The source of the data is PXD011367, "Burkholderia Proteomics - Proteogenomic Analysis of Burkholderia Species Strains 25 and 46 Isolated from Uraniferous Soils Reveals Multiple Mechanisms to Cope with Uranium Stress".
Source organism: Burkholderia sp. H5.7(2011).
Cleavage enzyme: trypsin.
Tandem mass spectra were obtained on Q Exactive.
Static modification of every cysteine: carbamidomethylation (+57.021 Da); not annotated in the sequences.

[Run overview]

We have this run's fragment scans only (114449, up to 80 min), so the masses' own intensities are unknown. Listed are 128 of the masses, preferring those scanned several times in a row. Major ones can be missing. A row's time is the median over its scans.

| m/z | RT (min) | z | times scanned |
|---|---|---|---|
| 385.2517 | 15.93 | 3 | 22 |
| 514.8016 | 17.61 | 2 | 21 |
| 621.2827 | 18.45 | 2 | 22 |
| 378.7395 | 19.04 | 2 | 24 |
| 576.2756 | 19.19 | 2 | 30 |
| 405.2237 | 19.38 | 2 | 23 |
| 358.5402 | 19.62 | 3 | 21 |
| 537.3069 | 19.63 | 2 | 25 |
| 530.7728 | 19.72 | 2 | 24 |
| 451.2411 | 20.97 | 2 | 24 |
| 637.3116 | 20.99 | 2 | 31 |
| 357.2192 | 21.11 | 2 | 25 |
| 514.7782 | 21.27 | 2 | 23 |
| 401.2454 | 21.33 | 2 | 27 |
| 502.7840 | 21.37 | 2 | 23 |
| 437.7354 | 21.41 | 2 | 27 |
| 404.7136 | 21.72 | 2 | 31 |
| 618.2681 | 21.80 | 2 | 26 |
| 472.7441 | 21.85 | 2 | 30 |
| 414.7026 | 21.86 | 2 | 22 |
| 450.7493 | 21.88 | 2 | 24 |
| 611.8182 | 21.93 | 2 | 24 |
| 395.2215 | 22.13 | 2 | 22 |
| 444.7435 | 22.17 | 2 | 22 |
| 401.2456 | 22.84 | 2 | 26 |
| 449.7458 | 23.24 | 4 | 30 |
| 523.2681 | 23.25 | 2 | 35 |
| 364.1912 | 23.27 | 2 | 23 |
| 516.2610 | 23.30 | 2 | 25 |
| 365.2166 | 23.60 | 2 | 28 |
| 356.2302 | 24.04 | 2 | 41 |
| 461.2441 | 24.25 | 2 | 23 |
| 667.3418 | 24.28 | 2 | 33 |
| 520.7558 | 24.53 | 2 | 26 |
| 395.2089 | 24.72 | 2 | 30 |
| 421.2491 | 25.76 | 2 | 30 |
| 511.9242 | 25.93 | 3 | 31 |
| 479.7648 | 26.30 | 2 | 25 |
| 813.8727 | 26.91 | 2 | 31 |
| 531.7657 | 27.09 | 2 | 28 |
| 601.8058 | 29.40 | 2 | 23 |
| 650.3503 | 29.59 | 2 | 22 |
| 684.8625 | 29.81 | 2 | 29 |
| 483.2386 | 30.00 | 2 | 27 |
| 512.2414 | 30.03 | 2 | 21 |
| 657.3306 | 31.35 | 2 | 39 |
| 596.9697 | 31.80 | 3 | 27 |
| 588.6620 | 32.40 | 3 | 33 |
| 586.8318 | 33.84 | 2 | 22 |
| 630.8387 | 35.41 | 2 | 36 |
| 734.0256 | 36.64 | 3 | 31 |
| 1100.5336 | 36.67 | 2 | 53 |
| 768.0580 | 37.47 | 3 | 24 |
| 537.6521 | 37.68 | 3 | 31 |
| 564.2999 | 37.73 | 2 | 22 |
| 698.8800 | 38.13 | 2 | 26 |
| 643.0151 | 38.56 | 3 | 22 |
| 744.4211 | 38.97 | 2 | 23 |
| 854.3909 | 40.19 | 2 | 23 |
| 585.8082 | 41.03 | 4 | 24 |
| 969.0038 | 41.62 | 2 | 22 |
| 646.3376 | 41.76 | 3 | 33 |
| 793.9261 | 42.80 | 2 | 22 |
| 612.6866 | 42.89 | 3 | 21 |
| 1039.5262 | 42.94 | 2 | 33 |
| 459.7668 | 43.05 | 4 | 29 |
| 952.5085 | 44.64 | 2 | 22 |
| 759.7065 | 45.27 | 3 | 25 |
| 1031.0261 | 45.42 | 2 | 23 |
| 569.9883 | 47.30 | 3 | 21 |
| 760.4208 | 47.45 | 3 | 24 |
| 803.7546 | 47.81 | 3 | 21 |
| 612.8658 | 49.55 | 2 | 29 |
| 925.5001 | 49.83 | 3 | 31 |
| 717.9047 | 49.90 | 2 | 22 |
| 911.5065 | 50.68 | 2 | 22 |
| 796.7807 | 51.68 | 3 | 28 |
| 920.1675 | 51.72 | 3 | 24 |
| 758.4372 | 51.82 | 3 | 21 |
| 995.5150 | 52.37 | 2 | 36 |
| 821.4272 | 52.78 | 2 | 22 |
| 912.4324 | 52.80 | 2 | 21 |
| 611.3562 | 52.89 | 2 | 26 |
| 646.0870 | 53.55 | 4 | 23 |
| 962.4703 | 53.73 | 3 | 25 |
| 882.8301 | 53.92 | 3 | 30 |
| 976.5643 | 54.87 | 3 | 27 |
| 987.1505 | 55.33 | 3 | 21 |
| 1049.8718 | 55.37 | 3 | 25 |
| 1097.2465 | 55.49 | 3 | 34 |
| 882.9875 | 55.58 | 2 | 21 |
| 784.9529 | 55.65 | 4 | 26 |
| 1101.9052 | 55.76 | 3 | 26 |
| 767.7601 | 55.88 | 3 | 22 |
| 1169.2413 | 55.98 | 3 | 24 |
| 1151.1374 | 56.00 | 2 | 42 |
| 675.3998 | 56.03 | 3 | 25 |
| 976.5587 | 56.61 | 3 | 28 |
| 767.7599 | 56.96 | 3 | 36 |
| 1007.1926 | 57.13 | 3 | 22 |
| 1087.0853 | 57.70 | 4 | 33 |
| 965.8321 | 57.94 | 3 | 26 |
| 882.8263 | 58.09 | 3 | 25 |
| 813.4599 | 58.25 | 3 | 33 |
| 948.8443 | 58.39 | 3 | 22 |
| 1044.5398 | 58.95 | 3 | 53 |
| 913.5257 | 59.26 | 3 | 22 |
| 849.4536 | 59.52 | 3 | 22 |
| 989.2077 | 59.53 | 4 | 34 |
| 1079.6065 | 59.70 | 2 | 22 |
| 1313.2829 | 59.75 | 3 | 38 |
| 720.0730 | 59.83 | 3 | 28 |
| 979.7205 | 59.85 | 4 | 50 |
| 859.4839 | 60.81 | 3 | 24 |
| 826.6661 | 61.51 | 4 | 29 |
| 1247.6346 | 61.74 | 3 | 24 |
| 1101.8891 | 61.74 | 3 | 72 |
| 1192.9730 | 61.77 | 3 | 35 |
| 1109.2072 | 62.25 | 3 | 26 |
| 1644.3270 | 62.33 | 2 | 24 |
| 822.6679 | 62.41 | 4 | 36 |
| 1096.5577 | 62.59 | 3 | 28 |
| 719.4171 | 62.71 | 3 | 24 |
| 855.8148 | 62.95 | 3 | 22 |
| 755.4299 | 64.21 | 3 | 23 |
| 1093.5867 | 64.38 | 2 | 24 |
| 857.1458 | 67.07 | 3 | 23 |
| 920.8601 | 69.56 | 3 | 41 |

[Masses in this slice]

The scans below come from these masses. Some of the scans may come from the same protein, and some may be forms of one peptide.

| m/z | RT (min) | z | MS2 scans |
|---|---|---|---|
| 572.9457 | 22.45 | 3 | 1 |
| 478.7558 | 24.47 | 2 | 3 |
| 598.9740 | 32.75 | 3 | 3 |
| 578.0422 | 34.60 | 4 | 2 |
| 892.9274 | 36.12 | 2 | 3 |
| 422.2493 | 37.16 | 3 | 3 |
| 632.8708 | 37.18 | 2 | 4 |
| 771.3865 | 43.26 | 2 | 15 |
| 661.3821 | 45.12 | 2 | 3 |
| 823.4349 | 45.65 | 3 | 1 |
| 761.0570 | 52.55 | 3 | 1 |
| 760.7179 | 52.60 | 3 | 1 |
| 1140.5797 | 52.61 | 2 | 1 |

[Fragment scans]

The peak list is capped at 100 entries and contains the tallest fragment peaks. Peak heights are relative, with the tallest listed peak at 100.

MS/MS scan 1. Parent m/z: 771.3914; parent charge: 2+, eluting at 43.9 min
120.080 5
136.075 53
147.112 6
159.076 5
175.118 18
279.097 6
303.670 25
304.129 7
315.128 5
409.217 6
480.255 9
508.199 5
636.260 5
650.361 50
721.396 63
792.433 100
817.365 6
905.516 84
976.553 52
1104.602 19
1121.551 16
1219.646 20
Candidate sequences:
  GTYDQALAAGIAAYR as its M+1 isotope (firm, 99%)
From: sn-glycerol-3-phosphate-binding periplasmic protein UgpB (WL73_08345, A0A107G9V6, Burkholderia ubonensis)
Ion assignments:
* 136.075 = immonium Y
* 159.076 = b2
* 175.118 = y1
* 279.097 = int YD
* 304.129 = b3-H2O
* 315.128 = int DQA
* 409.217 = y3
* 480.255 = y4
* 508.199 = int TYDQ
* 636.260 = b6
* 650.361 = y6
* 721.396 = y7
* 792.433 = y8
* 905.516 = y9
* 976.553 = y10
* 1104.602 = y11
* 1219.646 = y12

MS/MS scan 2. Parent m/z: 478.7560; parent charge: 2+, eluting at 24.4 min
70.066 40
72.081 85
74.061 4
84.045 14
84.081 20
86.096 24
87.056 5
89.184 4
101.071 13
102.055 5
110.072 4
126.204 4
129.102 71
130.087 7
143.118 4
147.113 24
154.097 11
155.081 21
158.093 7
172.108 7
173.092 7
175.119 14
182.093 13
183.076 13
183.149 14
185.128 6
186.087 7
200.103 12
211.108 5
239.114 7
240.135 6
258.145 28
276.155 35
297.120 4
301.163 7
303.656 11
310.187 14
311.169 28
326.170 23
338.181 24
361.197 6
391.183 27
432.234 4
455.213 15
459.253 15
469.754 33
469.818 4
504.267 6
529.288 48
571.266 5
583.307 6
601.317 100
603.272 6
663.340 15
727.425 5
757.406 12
Candidate sequences:
  QAGVPLDEK (firm, 99%)
From: sn-glycerol-3-phosphate-binding periplasmic protein UgpB (WL73_08345, A0A107G9V6, Burkholderia ubonensis)
Ion assignments:
* 70.066 = immonium P
* 72.081 = immonium V
* 84.045 = immonium E-H2O
* 84.081 = immonium K-NH3
* 86.096 = immonium L/I
* 101.071 = a1
* 102.055 = immonium E
* 129.102 = y1-H2O
* 130.087 = y1-NH3
* 147.113 = y1
* 172.108 = a2
* 182.093 = b2-H2O
* 183.076 = b2-NH3
* 200.103 = b2
* 239.114 = b3-H2O
* 258.145 = y2-H2O
* 276.155 = y2
* 301.163 = y5^2+
* 326.170 = int PLD
* 338.181 = b4-H2O
* 391.183 = y3
* 455.213 = int PLDE
* 469.754 = prec-H2O^2+
* 504.267 = y4
* 583.307 = y5-H2O
* 601.317 = y5
* 663.340 = b7-H2O
* 757.406 = y7

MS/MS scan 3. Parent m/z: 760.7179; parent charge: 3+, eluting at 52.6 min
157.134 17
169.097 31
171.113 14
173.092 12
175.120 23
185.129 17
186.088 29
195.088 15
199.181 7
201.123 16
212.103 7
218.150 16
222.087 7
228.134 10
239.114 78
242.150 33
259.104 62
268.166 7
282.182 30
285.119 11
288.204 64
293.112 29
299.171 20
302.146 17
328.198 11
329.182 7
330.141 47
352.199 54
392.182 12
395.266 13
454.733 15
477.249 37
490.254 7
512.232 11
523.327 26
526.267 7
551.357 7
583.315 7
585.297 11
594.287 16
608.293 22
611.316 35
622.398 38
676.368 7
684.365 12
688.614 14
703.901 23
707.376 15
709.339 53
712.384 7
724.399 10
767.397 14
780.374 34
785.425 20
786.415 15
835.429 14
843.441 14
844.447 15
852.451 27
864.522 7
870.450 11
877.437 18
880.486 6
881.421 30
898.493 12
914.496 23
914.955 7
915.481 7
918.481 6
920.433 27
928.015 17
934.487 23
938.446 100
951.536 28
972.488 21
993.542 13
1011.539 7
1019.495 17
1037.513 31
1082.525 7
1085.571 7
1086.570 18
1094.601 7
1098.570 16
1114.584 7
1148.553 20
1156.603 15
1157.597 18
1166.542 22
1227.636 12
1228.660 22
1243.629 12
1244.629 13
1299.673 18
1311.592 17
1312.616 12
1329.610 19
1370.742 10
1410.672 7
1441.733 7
Candidate sequences:
  SGNAPAILQVYEVGTATMMQAK (firm, 99%)
From: sn-glycerol-3-phosphate-binding periplasmic protein UgpB (WL73_08345, A0A107G9V6, Burkholderia ubonensis)
Ion assignments:
* 157.134 = int AI-CO
* 169.097 = int AP
* 173.092 = int TA
* 185.129 = int AI
* 186.088 = int NA
* 201.123 = y2-NH3
* 218.150 = y2
* 228.134 = int QV
* 242.150 = int LQ
* 259.104 = b3
* 282.182 = int PAI
* 293.112 = int YE
* 302.146 = a4
* 328.198 = y3-H2O
* 329.182 = y3-NH3
* 330.141 = b4
* 392.182 = int VYE
* 395.266 = int PAIL
* 477.249 = y4
* 523.327 = int PAILQ
* 594.287 = b7-NH3
* 608.293 = y5
* 611.316 = b7
* 707.376 = b8-NH3
* 709.339 = y6
* 724.399 = b8
* 780.374 = y7
* 835.429 = y15^2+
* 852.451 = b9
* 881.421 = y8
* 918.481 = y17-H2O^2+
* 920.433 = y9-H2O
* 938.446 = y9
* 951.536 = b10
* 1019.495 = y10-H2O
* 1037.513 = y10
* 1114.584 = b11
* 1148.553 = y11-H2O
* 1166.542 = y11
* 1243.629 = b12
* 1244.629 = b12 13C
* 1311.592 = y12-H2O
* 1329.610 = y12
* 1410.672 = y13-H2O

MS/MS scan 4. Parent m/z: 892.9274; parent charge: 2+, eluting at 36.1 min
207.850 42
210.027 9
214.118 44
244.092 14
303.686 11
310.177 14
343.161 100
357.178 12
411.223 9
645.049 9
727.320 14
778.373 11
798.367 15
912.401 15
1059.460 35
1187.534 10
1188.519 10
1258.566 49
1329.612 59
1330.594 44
Candidate sequences:
  VNAIAEQFNASQSDYK (good, 90%)
From: a variant or close relative of sn-glycerol-3-phosphate-binding periplasmic protein UgpB (WL73_08345, A0A107G9V6, Burkholderia ubonensis)
Ion assignments:
* 214.118 = b2
* 310.177 = y2
* 727.320 = y6
* 798.367 = y7
* 912.401 = y8
* 1059.460 = y9
* 1187.534 = y10

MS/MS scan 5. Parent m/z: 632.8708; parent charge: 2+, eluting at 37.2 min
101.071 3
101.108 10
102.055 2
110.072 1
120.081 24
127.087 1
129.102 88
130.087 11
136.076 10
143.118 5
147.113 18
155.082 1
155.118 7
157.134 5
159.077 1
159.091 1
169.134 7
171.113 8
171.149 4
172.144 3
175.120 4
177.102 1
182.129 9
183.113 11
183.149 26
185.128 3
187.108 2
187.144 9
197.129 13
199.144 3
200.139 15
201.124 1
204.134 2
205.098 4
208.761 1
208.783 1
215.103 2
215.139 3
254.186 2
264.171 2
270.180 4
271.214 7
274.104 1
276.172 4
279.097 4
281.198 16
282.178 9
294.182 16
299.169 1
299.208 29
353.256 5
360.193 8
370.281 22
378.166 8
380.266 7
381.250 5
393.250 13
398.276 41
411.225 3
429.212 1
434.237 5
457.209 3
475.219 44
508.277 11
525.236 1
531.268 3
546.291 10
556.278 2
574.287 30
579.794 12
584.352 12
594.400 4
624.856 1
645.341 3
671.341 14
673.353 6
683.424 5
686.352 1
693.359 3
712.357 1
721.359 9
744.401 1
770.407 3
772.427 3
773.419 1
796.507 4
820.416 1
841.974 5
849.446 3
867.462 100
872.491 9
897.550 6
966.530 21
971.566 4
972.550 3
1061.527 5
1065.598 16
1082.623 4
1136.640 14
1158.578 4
Candidate sequences:
  KAVVPVYDVFK (firm, 99%)
From: sn-glycerol-3-phosphate-binding periplasmic protein UgpB (WL73_08345, A0A107G9V6, Burkholderia ubonensis)
Ion assignments:
* 101.108 = a1
* 120.081 = immonium F
* 129.102 = y1-H2O
* 130.087 = y1-NH3
* 136.076 = immonium Y
* 143.118 = int AV-CO
* 147.113 = y1
* 169.134 = int VP-CO
* 171.113 = int AV
* 171.149 = int VV-CO
* 172.144 = a2
* 182.129 = b2-H2O
* 183.113 = b2-NH3
* 187.108 = int DV-CO
* 197.129 = int VP
* 199.144 = int VV
* 200.139 = b2
* 215.103 = int DV
* 270.180 = int AVV
* 271.214 = a3
* 276.172 = y2-H2O
* 279.097 = int YD
* 281.198 = b3-H2O
* 282.178 = b3-NH3
* 294.182 = y2
* 299.208 = b3
* 360.193 = int PVY
* 370.281 = a4
* 378.166 = int VYD
* 380.266 = b4-H2O
* 381.250 = b4-NH3
* 393.250 = y3
* 398.276 = b4
* 434.237 = y7^2+
* 475.219 = int PVYD
* 508.277 = y4
* 525.236 = int YDVF
* 574.287 = int PVYDV
* 594.400 = b6
* 671.341 = y5
* 721.359 = int PVYDVF
* 770.407 = y6
* 849.446 = y7-H2O
* 867.462 = y7
* 872.491 = b8
* 966.530 = y8
* 971.566 = b9
* 1065.598 = y9
* 1136.640 = y10

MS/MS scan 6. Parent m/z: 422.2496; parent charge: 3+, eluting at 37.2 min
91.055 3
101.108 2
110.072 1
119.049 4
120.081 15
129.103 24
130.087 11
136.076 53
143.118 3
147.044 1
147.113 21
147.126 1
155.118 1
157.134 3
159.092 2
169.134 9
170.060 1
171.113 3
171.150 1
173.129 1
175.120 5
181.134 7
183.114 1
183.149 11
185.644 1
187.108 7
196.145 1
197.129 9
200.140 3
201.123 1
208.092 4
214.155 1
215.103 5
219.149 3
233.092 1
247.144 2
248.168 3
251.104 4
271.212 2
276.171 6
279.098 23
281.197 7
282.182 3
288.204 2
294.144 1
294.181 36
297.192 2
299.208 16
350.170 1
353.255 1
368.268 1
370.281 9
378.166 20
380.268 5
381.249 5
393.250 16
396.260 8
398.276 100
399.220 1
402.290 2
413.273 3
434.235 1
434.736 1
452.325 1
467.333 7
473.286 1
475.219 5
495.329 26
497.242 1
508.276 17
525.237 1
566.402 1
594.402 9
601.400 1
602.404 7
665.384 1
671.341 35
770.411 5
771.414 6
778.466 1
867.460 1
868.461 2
The same neutral mass as scan 5, in a different charge state and at about the same time. The peaks in common include scan 5's y1, y2, y3, y4, y5, y6, y7 and y7^2+.
Candidate sequences:
  KAVVPVYDVFK (firm, 99%)
From: sn-glycerol-3-phosphate-binding periplasmic protein UgpB (WL73_08345, A0A107G9V6, Burkholderia ubonensis)
Ion assignments:
* 101.108 = a1
* 120.081 = immonium F
* 129.103 = y1-H2O
* 130.087 = y1-NH3
* 136.076 = immonium Y
* 143.118 = int AV-CO
* 147.113 = y1
* 171.113 = int AV
* 183.114 = b2-NH3
* 187.108 = int DV-CO
* 197.129 = y3^2+
* 200.140 = b2
* 215.103 = int DV
* 219.149 = int VF-CO
* 247.144 = int VF
* 248.168 = b5^2+
* 251.104 = int YD-CO
* 271.212 = a3
* 276.171 = y2-H2O
* 279.098 = int YD
* 281.197 = b3-H2O
* 282.182 = b3-NH3
* 294.181 = y2
* 299.208 = b3
* 370.281 = a4
* 378.166 = int VYD
* 380.268 = b4-H2O
* 381.249 = b4-NH3
* 393.250 = y3
* 398.276 = b4
* 434.235 = y7^2+
* 434.736 = y7^2+ 13C
* 467.333 = a5
* 475.219 = int PVYD
* 495.329 = b5
* 508.276 = y4
* 525.237 = int YDVF
* 566.402 = a6
* 594.402 = b6
* 671.341 = y5
* 770.411 = y6
* 867.460 = y7

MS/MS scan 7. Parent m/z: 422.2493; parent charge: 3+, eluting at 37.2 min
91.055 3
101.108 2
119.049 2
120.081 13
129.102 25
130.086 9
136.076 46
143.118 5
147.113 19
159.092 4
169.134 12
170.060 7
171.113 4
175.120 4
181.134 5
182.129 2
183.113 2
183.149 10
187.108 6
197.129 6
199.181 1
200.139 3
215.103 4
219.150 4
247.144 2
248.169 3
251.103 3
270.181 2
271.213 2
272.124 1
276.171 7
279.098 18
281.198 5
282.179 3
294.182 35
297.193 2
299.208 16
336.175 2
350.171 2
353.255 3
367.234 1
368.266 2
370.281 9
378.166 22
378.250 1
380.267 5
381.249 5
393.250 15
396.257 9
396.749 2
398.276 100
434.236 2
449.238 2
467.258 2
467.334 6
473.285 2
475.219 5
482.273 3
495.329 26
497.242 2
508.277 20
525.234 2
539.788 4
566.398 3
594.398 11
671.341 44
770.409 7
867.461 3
The same precursor as scan 6 and at about the same time. Shared peaks include scan 6's y2, y3, y3^2+, y4, y5, y6, y7 and y7^2+.
Candidate sequences:
  KAVVPVYDVFK (firm, 99%)
From: sn-glycerol-3-phosphate-binding periplasmic protein UgpB (WL73_08345, A0A107G9V6, Burkholderia ubonensis)
Ion assignments:
* 101.108 = a1
* 120.081 = immonium F
* 129.102 = y1-H2O
* 130.086 = y1-NH3
* 136.076 = immonium Y
* 143.118 = int AV-CO
* 147.113 = y1
* 171.113 = int AV
* 182.129 = b2-H2O
* 183.113 = b2-NH3
* 187.108 = int DV-CO
* 197.129 = y3^2+
* 200.139 = b2
* 215.103 = int DV
* 219.150 = int VF-CO
* 247.144 = int VF
* 248.169 = b5^2+
* 251.103 = int YD-CO
* 270.181 = int AVV
* 271.213 = a3
* 276.171 = y2-H2O
* 279.098 = int YD
* 281.198 = b3-H2O
* 282.179 = b3-NH3
* 294.182 = y2
* 299.208 = b3
* 336.175 = y5^2+
* 367.234 = int AVVP
* 370.281 = a4
* 378.166 = int VYD
* 380.267 = b4-H2O
* 381.249 = b4-NH3
* 393.250 = y3
* 398.276 = b4
* 434.236 = y7^2+
* 467.334 = a5
* 475.219 = int PVYD
* 495.329 = b5
* 508.277 = y4
* 525.234 = int YDVF
* 594.398 = b6
* 671.341 = y5
* 770.409 = y6
* 867.461 = y7

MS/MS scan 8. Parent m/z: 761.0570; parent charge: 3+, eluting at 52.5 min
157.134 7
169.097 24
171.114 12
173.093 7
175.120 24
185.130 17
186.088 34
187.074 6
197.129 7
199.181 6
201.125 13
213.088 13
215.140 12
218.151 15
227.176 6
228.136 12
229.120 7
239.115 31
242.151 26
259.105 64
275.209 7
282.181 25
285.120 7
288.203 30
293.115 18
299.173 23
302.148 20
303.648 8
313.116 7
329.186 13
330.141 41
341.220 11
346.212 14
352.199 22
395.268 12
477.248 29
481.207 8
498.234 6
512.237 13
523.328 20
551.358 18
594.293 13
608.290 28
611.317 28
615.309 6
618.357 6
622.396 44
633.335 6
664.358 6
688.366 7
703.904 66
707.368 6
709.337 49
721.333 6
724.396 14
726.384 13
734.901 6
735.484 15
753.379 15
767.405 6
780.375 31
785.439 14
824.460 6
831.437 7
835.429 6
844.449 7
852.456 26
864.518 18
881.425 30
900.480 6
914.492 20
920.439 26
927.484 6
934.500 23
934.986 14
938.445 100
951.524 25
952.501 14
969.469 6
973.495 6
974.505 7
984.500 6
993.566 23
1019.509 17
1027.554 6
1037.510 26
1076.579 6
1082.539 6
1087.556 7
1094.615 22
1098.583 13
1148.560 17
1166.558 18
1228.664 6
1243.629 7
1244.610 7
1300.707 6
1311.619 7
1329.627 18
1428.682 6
Candidate sequences:
  SGNAPAILQVYEVGTATMMQAK as its M+1 isotope (firm, 99%)
From: sn-glycerol-3-phosphate-binding periplasmic protein UgpB (WL73_08345, A0A107G9V6, Burkholderia ubonensis)
Ion assignments:
* 157.134 = int AI-CO
* 169.097 = int AP
* 173.093 = int TA
* 185.130 = int AI
* 186.088 = int NA
* 199.181 = int IL-CO
* 201.125 = y2-NH3
* 218.151 = y2
* 227.176 = int IL
* 228.136 = int QV
* 229.120 = int EV
* 242.151 = int LQ
* 259.105 = b3
* 282.181 = int PAI
* 293.115 = int YE
* 302.148 = a4
* 313.116 = b4-NH3
* 329.186 = y3-NH3
* 330.141 = b4
* 341.220 = int LQV
* 346.212 = y3
* 395.268 = int PAIL
* 477.248 = y4
* 481.207 = b6-NH3
* 498.234 = b6
* 523.328 = int PAILQ
* 594.293 = b7-NH3
* 608.290 = y5
* 611.317 = b7
* 622.396 = int PAILQV
* 707.368 = b8-NH3
* 709.337 = y6
* 724.396 = b8
* 780.375 = y7
* 824.460 = a9
* 835.429 = y15^2+
* 852.456 = b9
* 881.425 = y8
* 920.439 = y9-H2O
* 927.484 = y17^2+
* 934.500 = b10-NH3
* 938.445 = y9
* 951.524 = b10
* 1019.509 = y10-H2O
* 1037.510 = y10
* 1148.560 = y11-H2O
* 1166.558 = y11
* 1243.629 = b12
* 1311.619 = y12-H2O
* 1329.627 = y12
* 1428.682 = y13

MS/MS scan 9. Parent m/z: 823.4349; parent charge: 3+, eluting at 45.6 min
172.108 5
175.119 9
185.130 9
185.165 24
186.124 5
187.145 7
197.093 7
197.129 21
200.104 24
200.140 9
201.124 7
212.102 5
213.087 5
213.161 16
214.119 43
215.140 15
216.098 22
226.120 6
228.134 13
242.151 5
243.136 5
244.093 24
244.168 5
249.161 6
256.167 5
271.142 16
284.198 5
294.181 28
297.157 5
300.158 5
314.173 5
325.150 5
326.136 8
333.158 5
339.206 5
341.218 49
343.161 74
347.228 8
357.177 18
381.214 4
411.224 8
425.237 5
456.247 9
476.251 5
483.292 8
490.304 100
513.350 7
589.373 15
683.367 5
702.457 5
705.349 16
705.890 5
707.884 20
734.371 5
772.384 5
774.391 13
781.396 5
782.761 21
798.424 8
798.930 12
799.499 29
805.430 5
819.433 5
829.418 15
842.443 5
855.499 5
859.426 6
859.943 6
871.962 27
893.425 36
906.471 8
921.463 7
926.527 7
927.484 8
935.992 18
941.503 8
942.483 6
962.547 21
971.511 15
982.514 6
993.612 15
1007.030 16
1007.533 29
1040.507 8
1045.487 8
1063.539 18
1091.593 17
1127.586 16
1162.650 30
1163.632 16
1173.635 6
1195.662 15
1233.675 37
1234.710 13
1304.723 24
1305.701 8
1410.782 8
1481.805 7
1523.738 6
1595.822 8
Relative to scan 4, this peptide measures about 683.44 Da heavier. The peaks in common include that scan's b2. Moved by the same mass: that scan's y2 to 993.612 (y8 here), y7 to 1481.805 (y13 here).
Candidate sequences:
  VNAIAEQFNASQSDYKIVPVFK (firm, 99%)
From: a variant or close relative of sn-glycerol-3-phosphate-binding periplasmic protein UgpB (WL73_08345, A0A107G9V6, Burkholderia ubonensis)
Ion assignments:
* 186.124 = a2
* 197.093 = b2-NH3
* 197.129 = y3^2+
* 214.119 = b2
* 256.167 = int AIA
* 294.181 = y2
* 314.173 = int IAE
* 333.158 = int FNA
* 381.214 = b4-NH3
* 490.304 = y4
* 589.373 = y5
* 702.457 = y6
* 705.890 = y12^2+
* 798.424 = y14^2+
* 798.930 = y14^2+ 13C
* 871.962 = y15^2+
* 927.484 = y16-NH3^2+
* 935.992 = y16^2+
* 993.612 = y8
* 1481.805 = y13

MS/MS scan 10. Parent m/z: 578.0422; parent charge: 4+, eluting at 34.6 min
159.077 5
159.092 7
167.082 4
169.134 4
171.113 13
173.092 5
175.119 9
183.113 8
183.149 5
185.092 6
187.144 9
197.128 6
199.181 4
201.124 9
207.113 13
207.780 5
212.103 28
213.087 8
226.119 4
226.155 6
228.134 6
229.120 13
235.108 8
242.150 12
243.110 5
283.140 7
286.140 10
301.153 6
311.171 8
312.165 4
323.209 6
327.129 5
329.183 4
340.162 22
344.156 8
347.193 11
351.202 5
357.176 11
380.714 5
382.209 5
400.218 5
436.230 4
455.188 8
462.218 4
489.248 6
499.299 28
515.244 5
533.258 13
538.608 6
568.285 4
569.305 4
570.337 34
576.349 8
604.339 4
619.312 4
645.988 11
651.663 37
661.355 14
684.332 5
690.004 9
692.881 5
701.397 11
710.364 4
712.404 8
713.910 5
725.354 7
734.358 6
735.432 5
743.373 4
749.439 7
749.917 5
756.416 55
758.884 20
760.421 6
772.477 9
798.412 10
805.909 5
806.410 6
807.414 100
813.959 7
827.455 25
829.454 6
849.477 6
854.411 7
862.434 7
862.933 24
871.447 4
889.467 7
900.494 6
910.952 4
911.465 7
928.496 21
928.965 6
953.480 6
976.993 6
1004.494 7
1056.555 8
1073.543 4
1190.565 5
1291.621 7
Candidate sequences:
  AGLDPNQPPKTWDEVKADAEK (firm, 99%)
From: sn-glycerol-3-phosphate-binding periplasmic protein UgpB (WL73_08345, A0A107G9V6, Burkholderia ubonensis)
Ion assignments:
* 159.092 = immonium W
* 242.150 = b3
* 286.140 = int GLD
* 323.209 = int PPK
* 327.129 = int DPN
* 329.183 = y3-H2O
* 340.162 = int PNQ
* 347.193 = y3
* 357.176 = b4
* 380.714 = y7^2+
* 436.230 = y8-H2O^2+
* 455.188 = int DPNQ
* 462.218 = y4
* 515.244 = y5-H2O
* 533.258 = y5
* 538.608 = y14^3+
* 619.312 = y16^3+
* 651.663 = y17^3+
* 661.355 = y6
* 690.004 = y18^3+
* 710.364 = y12^2+
* 758.884 = y13^2+
* 760.421 = y7
* 798.412 = y14-H2O^2+
* 807.414 = y14^2+
* 862.434 = y15-H2O^2+
* 862.933 = y15-NH3^2+
* 871.447 = y15^2+
* 889.467 = y8
* 976.993 = y17^2+
* 1004.494 = y9
* 1190.565 = y10
* 1291.621 = y11
Probable second peptide in the scan: VGATAWAPLNR (2+), giving y1 175.119, b3 228.134, b5 400.218, y4 499.299, y5 570.337, y6 756.416, y7 827.455, y8 928.496, y10 1056.555

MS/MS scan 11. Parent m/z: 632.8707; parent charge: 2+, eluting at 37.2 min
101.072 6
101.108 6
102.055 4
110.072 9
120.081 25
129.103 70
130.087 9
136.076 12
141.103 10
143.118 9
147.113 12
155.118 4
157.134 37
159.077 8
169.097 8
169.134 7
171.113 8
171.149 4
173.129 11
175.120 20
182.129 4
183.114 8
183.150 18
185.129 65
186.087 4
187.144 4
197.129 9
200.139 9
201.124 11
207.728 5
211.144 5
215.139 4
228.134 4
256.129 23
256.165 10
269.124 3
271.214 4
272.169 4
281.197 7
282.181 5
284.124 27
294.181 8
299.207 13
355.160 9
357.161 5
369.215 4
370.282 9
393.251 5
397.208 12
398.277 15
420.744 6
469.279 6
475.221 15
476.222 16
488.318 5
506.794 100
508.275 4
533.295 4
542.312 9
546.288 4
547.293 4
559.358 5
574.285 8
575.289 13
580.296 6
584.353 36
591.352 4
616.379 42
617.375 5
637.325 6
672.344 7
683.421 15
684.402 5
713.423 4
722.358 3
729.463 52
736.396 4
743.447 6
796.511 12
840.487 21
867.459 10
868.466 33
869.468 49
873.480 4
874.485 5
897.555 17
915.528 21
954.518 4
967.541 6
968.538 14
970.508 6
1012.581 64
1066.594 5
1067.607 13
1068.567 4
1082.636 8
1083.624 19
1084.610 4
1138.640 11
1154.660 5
The same neutral mass as scan 6, at another charge and at about the same time. Shared peaks include that scan's b2, b3, b4, y1, y2, y3, y4 and y7.
Candidate sequences:
  KAVVPVYDVFK (good, 90%)
From: sn-glycerol-3-phosphate-binding periplasmic protein UgpB (WL73_08345, A0A107G9V6, Burkholderia ubonensis)
Ion assignments:
* 101.108 = a1
* 120.081 = immonium F
* 129.103 = y1-H2O
* 130.087 = y1-NH3
* 136.076 = immonium Y
* 147.113 = y1
* 182.129 = b2-H2O
* 183.114 = b2-NH3
* 200.139 = b2
* 271.214 = a3
* 281.197 = b3-H2O
* 282.181 = b3-NH3
* 294.181 = y2
* 299.207 = b3
* 370.282 = a4
* 393.251 = y3
* 398.277 = b4
* 508.275 = y4
* 867.459 = y7

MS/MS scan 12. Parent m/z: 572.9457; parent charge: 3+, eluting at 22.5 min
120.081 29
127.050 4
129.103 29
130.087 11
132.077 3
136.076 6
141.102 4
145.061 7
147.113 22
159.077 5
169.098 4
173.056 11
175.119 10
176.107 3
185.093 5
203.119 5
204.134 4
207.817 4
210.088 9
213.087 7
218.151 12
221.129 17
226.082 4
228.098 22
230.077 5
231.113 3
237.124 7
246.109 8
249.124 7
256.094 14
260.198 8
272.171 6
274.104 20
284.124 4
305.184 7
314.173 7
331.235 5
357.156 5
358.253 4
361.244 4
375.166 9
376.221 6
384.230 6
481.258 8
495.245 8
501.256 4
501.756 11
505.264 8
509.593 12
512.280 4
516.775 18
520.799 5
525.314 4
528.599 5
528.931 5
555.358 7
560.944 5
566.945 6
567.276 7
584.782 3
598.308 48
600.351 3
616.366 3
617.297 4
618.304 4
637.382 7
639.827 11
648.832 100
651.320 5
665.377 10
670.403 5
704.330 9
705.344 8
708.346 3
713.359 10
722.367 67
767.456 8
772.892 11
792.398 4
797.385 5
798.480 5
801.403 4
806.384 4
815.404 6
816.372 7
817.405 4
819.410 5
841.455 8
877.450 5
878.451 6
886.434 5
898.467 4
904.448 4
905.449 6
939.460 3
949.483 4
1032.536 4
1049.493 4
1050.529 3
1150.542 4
Candidate sequences:
  DGTFTYAGRKDEASAK (firm, 99%)
From: a variant or close relative of sn-glycerol-3-phosphate-binding periplasmic protein UgpB (WL73_08345, A0A107G9V6, Burkholderia ubonensis)
Ion assignments:
* 120.081 = immonium F
* 129.103 = y1-H2O
* 130.087 = y1-NH3
* 136.076 = immonium Y
* 145.061 = a2
* 147.113 = y1
* 159.077 = int GT
* 173.056 = b2
* 218.151 = y2
* 221.129 = int TF-CO
* 231.113 = int TF-H2O
* 246.109 = a3
* 249.124 = int TF
* 256.094 = b3-H2O
* 274.104 = b3
* 305.184 = y3
* 376.221 = y4
* 481.258 = y9^2+
* 505.264 = y5
* 516.775 = y10^2+
* 566.945 = prec-H2O^3+
* 567.276 = prec-NH3^3+
* 598.308 = y11^2+
* 639.827 = y12-H2O^2+
* 648.832 = y12^2+
* 713.359 = y13-H2O^2+
* 722.367 = y13^2+
* 772.892 = y14^2+
* 792.398 = y15-H2O^2+
* 801.403 = y15^2+

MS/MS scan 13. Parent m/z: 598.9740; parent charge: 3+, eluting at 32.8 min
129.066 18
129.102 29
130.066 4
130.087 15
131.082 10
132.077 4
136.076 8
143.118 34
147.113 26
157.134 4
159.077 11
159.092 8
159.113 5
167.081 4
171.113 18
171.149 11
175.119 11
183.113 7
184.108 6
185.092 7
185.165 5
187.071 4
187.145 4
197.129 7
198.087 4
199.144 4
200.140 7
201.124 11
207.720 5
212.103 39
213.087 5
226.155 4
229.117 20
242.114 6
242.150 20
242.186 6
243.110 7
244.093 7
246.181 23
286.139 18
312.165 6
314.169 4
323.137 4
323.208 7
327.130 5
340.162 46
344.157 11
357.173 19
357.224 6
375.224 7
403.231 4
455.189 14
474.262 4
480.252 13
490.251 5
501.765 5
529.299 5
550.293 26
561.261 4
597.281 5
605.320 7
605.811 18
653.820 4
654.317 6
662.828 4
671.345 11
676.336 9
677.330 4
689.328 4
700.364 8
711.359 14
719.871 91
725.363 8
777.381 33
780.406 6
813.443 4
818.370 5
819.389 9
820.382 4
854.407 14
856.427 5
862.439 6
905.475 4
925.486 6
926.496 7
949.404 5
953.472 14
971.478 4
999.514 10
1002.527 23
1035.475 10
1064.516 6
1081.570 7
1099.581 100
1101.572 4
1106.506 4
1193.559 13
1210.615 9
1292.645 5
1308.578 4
Relative to scan 10, this peptide measures about 514.24 Da lighter. The peaks in common include scan 10's b3 and b4. Moved by the same mass: scan 10's y6 to 147.113 (y1 here), y7 to 246.181 (y2 here), y8 to 375.224 (y3 here), y9 to 490.251 (y4 here), y10 to 676.336 (y5 here).
Candidate sequences:
  AGLDPNQPPKTWDEVK (firm, 99%)
From: sn-glycerol-3-phosphate-binding periplasmic protein UgpB (WL73_08345, A0A107G9V6, Burkholderia ubonensis)
Ion assignments:
* 129.066 = b2
* 129.102 = y1-H2O
* 130.087 = y1-NH3
* 143.118 = int GL-CO
* 147.113 = y1
* 159.092 = immonium W
* 171.113 = int GL
* 184.108 = int PN-CO
* 185.092 = int DP-CO
* 201.124 = int LD-CO
* 212.103 = int PN
* 213.087 = int DP
* 226.155 = int PK
* 229.117 = int LD
* 242.150 = b3
* 243.110 = int NQ
* 246.181 = y2
* 286.139 = int GLD
* 323.208 = int PPK
* 327.130 = int DPN
* 340.162 = int PNQ
* 357.173 = b4
* 375.224 = y3
* 455.189 = int DPNQ
* 490.251 = y4
* 501.765 = y8^2+
* 550.293 = y9^2+
* 605.320 = y10-H2O^2+
* 605.811 = y10-NH3^2+
* 662.828 = y11-NH3^2+
* 671.345 = y11^2+
* 676.336 = y5
* 711.359 = y12-NH3^2+
* 719.871 = y12^2+
* 725.363 = int PPKTWD
* 777.381 = y6
* 862.439 = y15^2+
* 905.475 = y7
* 1002.527 = y8
* 1081.570 = y9-H2O
* 1099.581 = y9
* 1101.572 = b11-H2O
* 1210.615 = y10-NH3

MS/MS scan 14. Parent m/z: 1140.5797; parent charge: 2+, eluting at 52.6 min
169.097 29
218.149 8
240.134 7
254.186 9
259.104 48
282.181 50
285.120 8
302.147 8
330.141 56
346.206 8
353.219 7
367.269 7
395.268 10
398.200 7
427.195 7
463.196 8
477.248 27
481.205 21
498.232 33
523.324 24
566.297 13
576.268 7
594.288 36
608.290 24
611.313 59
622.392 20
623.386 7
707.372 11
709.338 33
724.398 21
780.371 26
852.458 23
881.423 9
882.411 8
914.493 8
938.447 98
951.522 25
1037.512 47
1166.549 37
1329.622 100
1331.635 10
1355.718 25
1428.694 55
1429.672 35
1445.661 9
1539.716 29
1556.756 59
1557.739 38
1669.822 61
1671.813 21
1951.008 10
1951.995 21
The same neutral mass as scan 3, in a different charge state and at about the same time. The peaks in common include scan 3's y5, y6, y7, y8, y9, y10, y11 and y12.
Candidate sequences:
  SGNAPAILQVYEVGTATMMQAK (firm, 99%)
From: sn-glycerol-3-phosphate-binding periplasmic protein UgpB (WL73_08345, A0A107G9V6, Burkholderia ubonensis)
Ion assignments:
* 169.097 = int AP
* 218.149 = y2
* 240.134 = int APA
* 259.104 = b3
* 282.181 = int PAI
* 302.147 = a4
* 330.141 = b4
* 346.206 = y3
* 353.219 = int APAI
* 395.268 = int PAIL
* 427.195 = b5
* 477.248 = y4
* 481.205 = b6-NH3
* 498.232 = b6
* 523.324 = int PAILQ
* 594.288 = b7-NH3
* 608.290 = y5
* 611.313 = b7
* 622.392 = int PAILQV
* 707.372 = b8-NH3
* 709.338 = y6
* 724.398 = b8
* 780.371 = y7
* 852.458 = b9
* 881.423 = y8
* 938.447 = y9
* 951.522 = b10
* 1037.512 = y10
* 1166.549 = y11
* 1329.622 = y12
* 1428.694 = y13
* 1539.716 = y14-NH3
* 1556.756 = y14
* 1669.822 = y15
* 1951.008 = y18

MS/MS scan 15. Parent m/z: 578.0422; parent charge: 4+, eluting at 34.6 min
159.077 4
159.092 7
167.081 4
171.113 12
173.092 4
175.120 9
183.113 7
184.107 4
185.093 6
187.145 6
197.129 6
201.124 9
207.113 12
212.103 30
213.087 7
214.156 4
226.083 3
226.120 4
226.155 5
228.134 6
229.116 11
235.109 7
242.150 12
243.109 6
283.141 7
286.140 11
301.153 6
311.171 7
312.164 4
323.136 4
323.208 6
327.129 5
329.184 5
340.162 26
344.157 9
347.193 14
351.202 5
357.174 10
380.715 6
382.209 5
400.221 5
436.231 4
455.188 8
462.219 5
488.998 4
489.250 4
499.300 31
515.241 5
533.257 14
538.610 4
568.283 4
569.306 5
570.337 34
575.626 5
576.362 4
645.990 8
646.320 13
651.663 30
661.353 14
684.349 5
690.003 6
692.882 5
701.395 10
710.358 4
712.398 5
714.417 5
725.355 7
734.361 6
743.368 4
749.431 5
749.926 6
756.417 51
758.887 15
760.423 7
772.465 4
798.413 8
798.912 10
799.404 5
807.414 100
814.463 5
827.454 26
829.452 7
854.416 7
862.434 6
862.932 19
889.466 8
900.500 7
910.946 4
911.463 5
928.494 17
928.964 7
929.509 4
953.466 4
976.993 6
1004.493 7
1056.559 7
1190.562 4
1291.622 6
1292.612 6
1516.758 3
Same precursor as scan 10 and at about the same time. The peaks in common include that scan's y11, y12^2+, y13^2+, y14^2+, y14^3+, y17^2+, y17^3+ and y18^3+.
Candidate sequences:
  AGLDPNQPPKTWDEVKADAEK (firm, 99%)
From: sn-glycerol-3-phosphate-binding periplasmic protein UgpB (WL73_08345, A0A107G9V6, Burkholderia ubonensis)
Ion assignments:
* 159.092 = immonium W
* 214.156 = a3
* 242.150 = b3
* 286.140 = int GLD
* 323.208 = int PPK
* 327.129 = int DPN
* 329.184 = y3-H2O
* 340.162 = int PNQ
* 347.193 = y3
* 357.174 = b4
* 380.715 = y7^2+
* 436.231 = y8-H2O^2+
* 455.188 = int DPNQ
* 462.219 = y4
* 515.241 = y5-H2O
* 533.257 = y5
* 538.610 = y14^3+
* 568.283 = b6
* 646.320 = y11^2+
* 651.663 = y17^3+
* 661.353 = y6
* 690.003 = y18^3+
* 710.358 = y12^2+
* 758.887 = y13^2+
* 760.423 = y7
* 798.413 = y14-H2O^2+
* 798.912 = y14-NH3^2+
* 807.414 = y14^2+
* 862.434 = y15-H2O^2+
* 862.932 = y15-NH3^2+
* 889.466 = y8
* 976.993 = y17^2+
* 1004.493 = y9
* 1190.562 = y10
* 1291.622 = y11
* 1516.758 = y13
Probable second peptide in the scan: VGATAWAPLNR (2+), giving y1 175.120, b3 228.134, b5 400.221, y4 499.300, y5 570.337, y6 756.417, y7 827.454, y10 1056.559

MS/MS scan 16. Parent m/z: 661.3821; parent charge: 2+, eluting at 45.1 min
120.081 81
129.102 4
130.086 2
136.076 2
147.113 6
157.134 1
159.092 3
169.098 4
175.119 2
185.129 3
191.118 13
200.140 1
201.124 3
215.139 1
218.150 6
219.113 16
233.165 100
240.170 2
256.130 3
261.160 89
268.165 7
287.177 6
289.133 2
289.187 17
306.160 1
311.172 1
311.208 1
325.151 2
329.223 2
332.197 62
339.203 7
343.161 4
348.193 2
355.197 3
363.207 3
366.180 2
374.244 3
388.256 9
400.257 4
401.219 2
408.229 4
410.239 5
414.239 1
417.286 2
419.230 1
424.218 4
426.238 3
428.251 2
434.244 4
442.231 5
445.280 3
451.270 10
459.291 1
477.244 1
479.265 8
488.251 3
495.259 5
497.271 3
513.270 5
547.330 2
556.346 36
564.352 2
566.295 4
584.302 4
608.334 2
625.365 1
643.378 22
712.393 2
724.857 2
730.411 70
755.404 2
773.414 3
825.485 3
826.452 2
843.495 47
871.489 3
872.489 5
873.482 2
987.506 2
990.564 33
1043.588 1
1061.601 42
Candidate sequences:
  FLAYLASPAVAAK (firm, 99%)
From: a variant or close relative of sn-glycerol-3-phosphate-binding periplasmic protein UgpB (WL73_08345, A0A107G9V6, Burkholderia ubonensis)
Ion assignments:
* 120.081 = immonium F
* 129.102 = y1-H2O
* 130.086 = y1-NH3
* 136.076 = immonium Y
* 147.113 = y1
* 157.134 = int LA-CO
* 169.098 = int PA
* 185.129 = int LA
* 200.140 = y2-H2O
* 201.124 = y2-NH3
* 218.150 = y2
* 233.165 = a2
* 256.130 = int ASP
* 261.160 = b2
* 268.165 = int PAV
* 289.187 = y3
* 332.197 = b3
* 339.203 = int PAVA
* 348.193 = int LAY
* 355.197 = int SPAV
* 388.256 = y4
* 410.239 = int PAVAA
* 419.230 = int AYLA
* 459.291 = y5
* 495.259 = b4
* 556.346 = y6
* 625.365 = y7-H2O
* 643.378 = y7
* 990.564 = y10
* 1043.588 = y11-H2O
* 1061.601 = y11

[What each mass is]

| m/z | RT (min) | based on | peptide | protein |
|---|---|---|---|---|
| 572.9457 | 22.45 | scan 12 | DGTFTYAGRKDEASAK | a variant or close relative of sn-glycerol-3-phosphate-binding periplasmic protein UgpB (A0A107G9V6) |
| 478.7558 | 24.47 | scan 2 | QAGVPLDEK | sn-glycerol-3-phosphate-binding periplasmic protein UgpB (A0A107G9V6) |
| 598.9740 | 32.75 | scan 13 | AGLDPNQPPKTWDEVK | sn-glycerol-3-phosphate-binding periplasmic protein UgpB (A0A107G9V6) |
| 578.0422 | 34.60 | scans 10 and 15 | AGLDPNQPPKTWDEVKADAEK | sn-glycerol-3-phosphate-binding periplasmic protein UgpB (A0A107G9V6) |
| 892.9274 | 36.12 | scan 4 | VNAIAEQFNASQSDYK | a variant or close relative of sn-glycerol-3-phosphate-binding periplasmic protein UgpB (A0A107G9V6) |
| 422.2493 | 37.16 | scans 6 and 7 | KAVVPVYDVFK | sn-glycerol-3-phosphate-binding periplasmic protein UgpB (A0A107G9V6) |
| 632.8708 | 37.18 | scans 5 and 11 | KAVVPVYDVFK | sn-glycerol-3-phosphate-binding periplasmic protein UgpB (A0A107G9V6) |
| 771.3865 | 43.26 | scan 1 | GTYDQALAAGIAAYR as its M+1 isotope | sn-glycerol-3-phosphate-binding periplasmic protein UgpB (A0A107G9V6) |
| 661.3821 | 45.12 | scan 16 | FLAYLASPAVAAK | a variant or close relative of sn-glycerol-3-phosphate-binding periplasmic protein UgpB (A0A107G9V6) |
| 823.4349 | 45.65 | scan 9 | VNAIAEQFNASQSDYKIVPVFK | a variant or close relative of sn-glycerol-3-phosphate-binding periplasmic protein UgpB (A0A107G9V6) |
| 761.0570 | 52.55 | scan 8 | SGNAPAILQVYEVGTATMMQAK as its M+1 isotope | sn-glycerol-3-phosphate-binding periplasmic protein UgpB (A0A107G9V6) |
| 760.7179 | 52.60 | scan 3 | SGNAPAILQVYEVGTATMMQAK | sn-glycerol-3-phosphate-binding periplasmic protein UgpB (A0A107G9V6) |
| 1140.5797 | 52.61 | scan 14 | SGNAPAILQVYEVGTATMMQAK | sn-glycerol-3-phosphate-binding periplasmic protein UgpB (A0A107G9V6) |

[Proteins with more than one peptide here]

- Scans 1, 2, 3, 4, 5, 6, 7, 8, 9, 10, 11, 12, 13, 14, 15 and 16: 10 peptides of sn-glycerol-3-phosphate-binding periplasmic protein UgpB (WL73_08345, A0A107G9V6, Burkholderia ubonensis) or of its close relatives.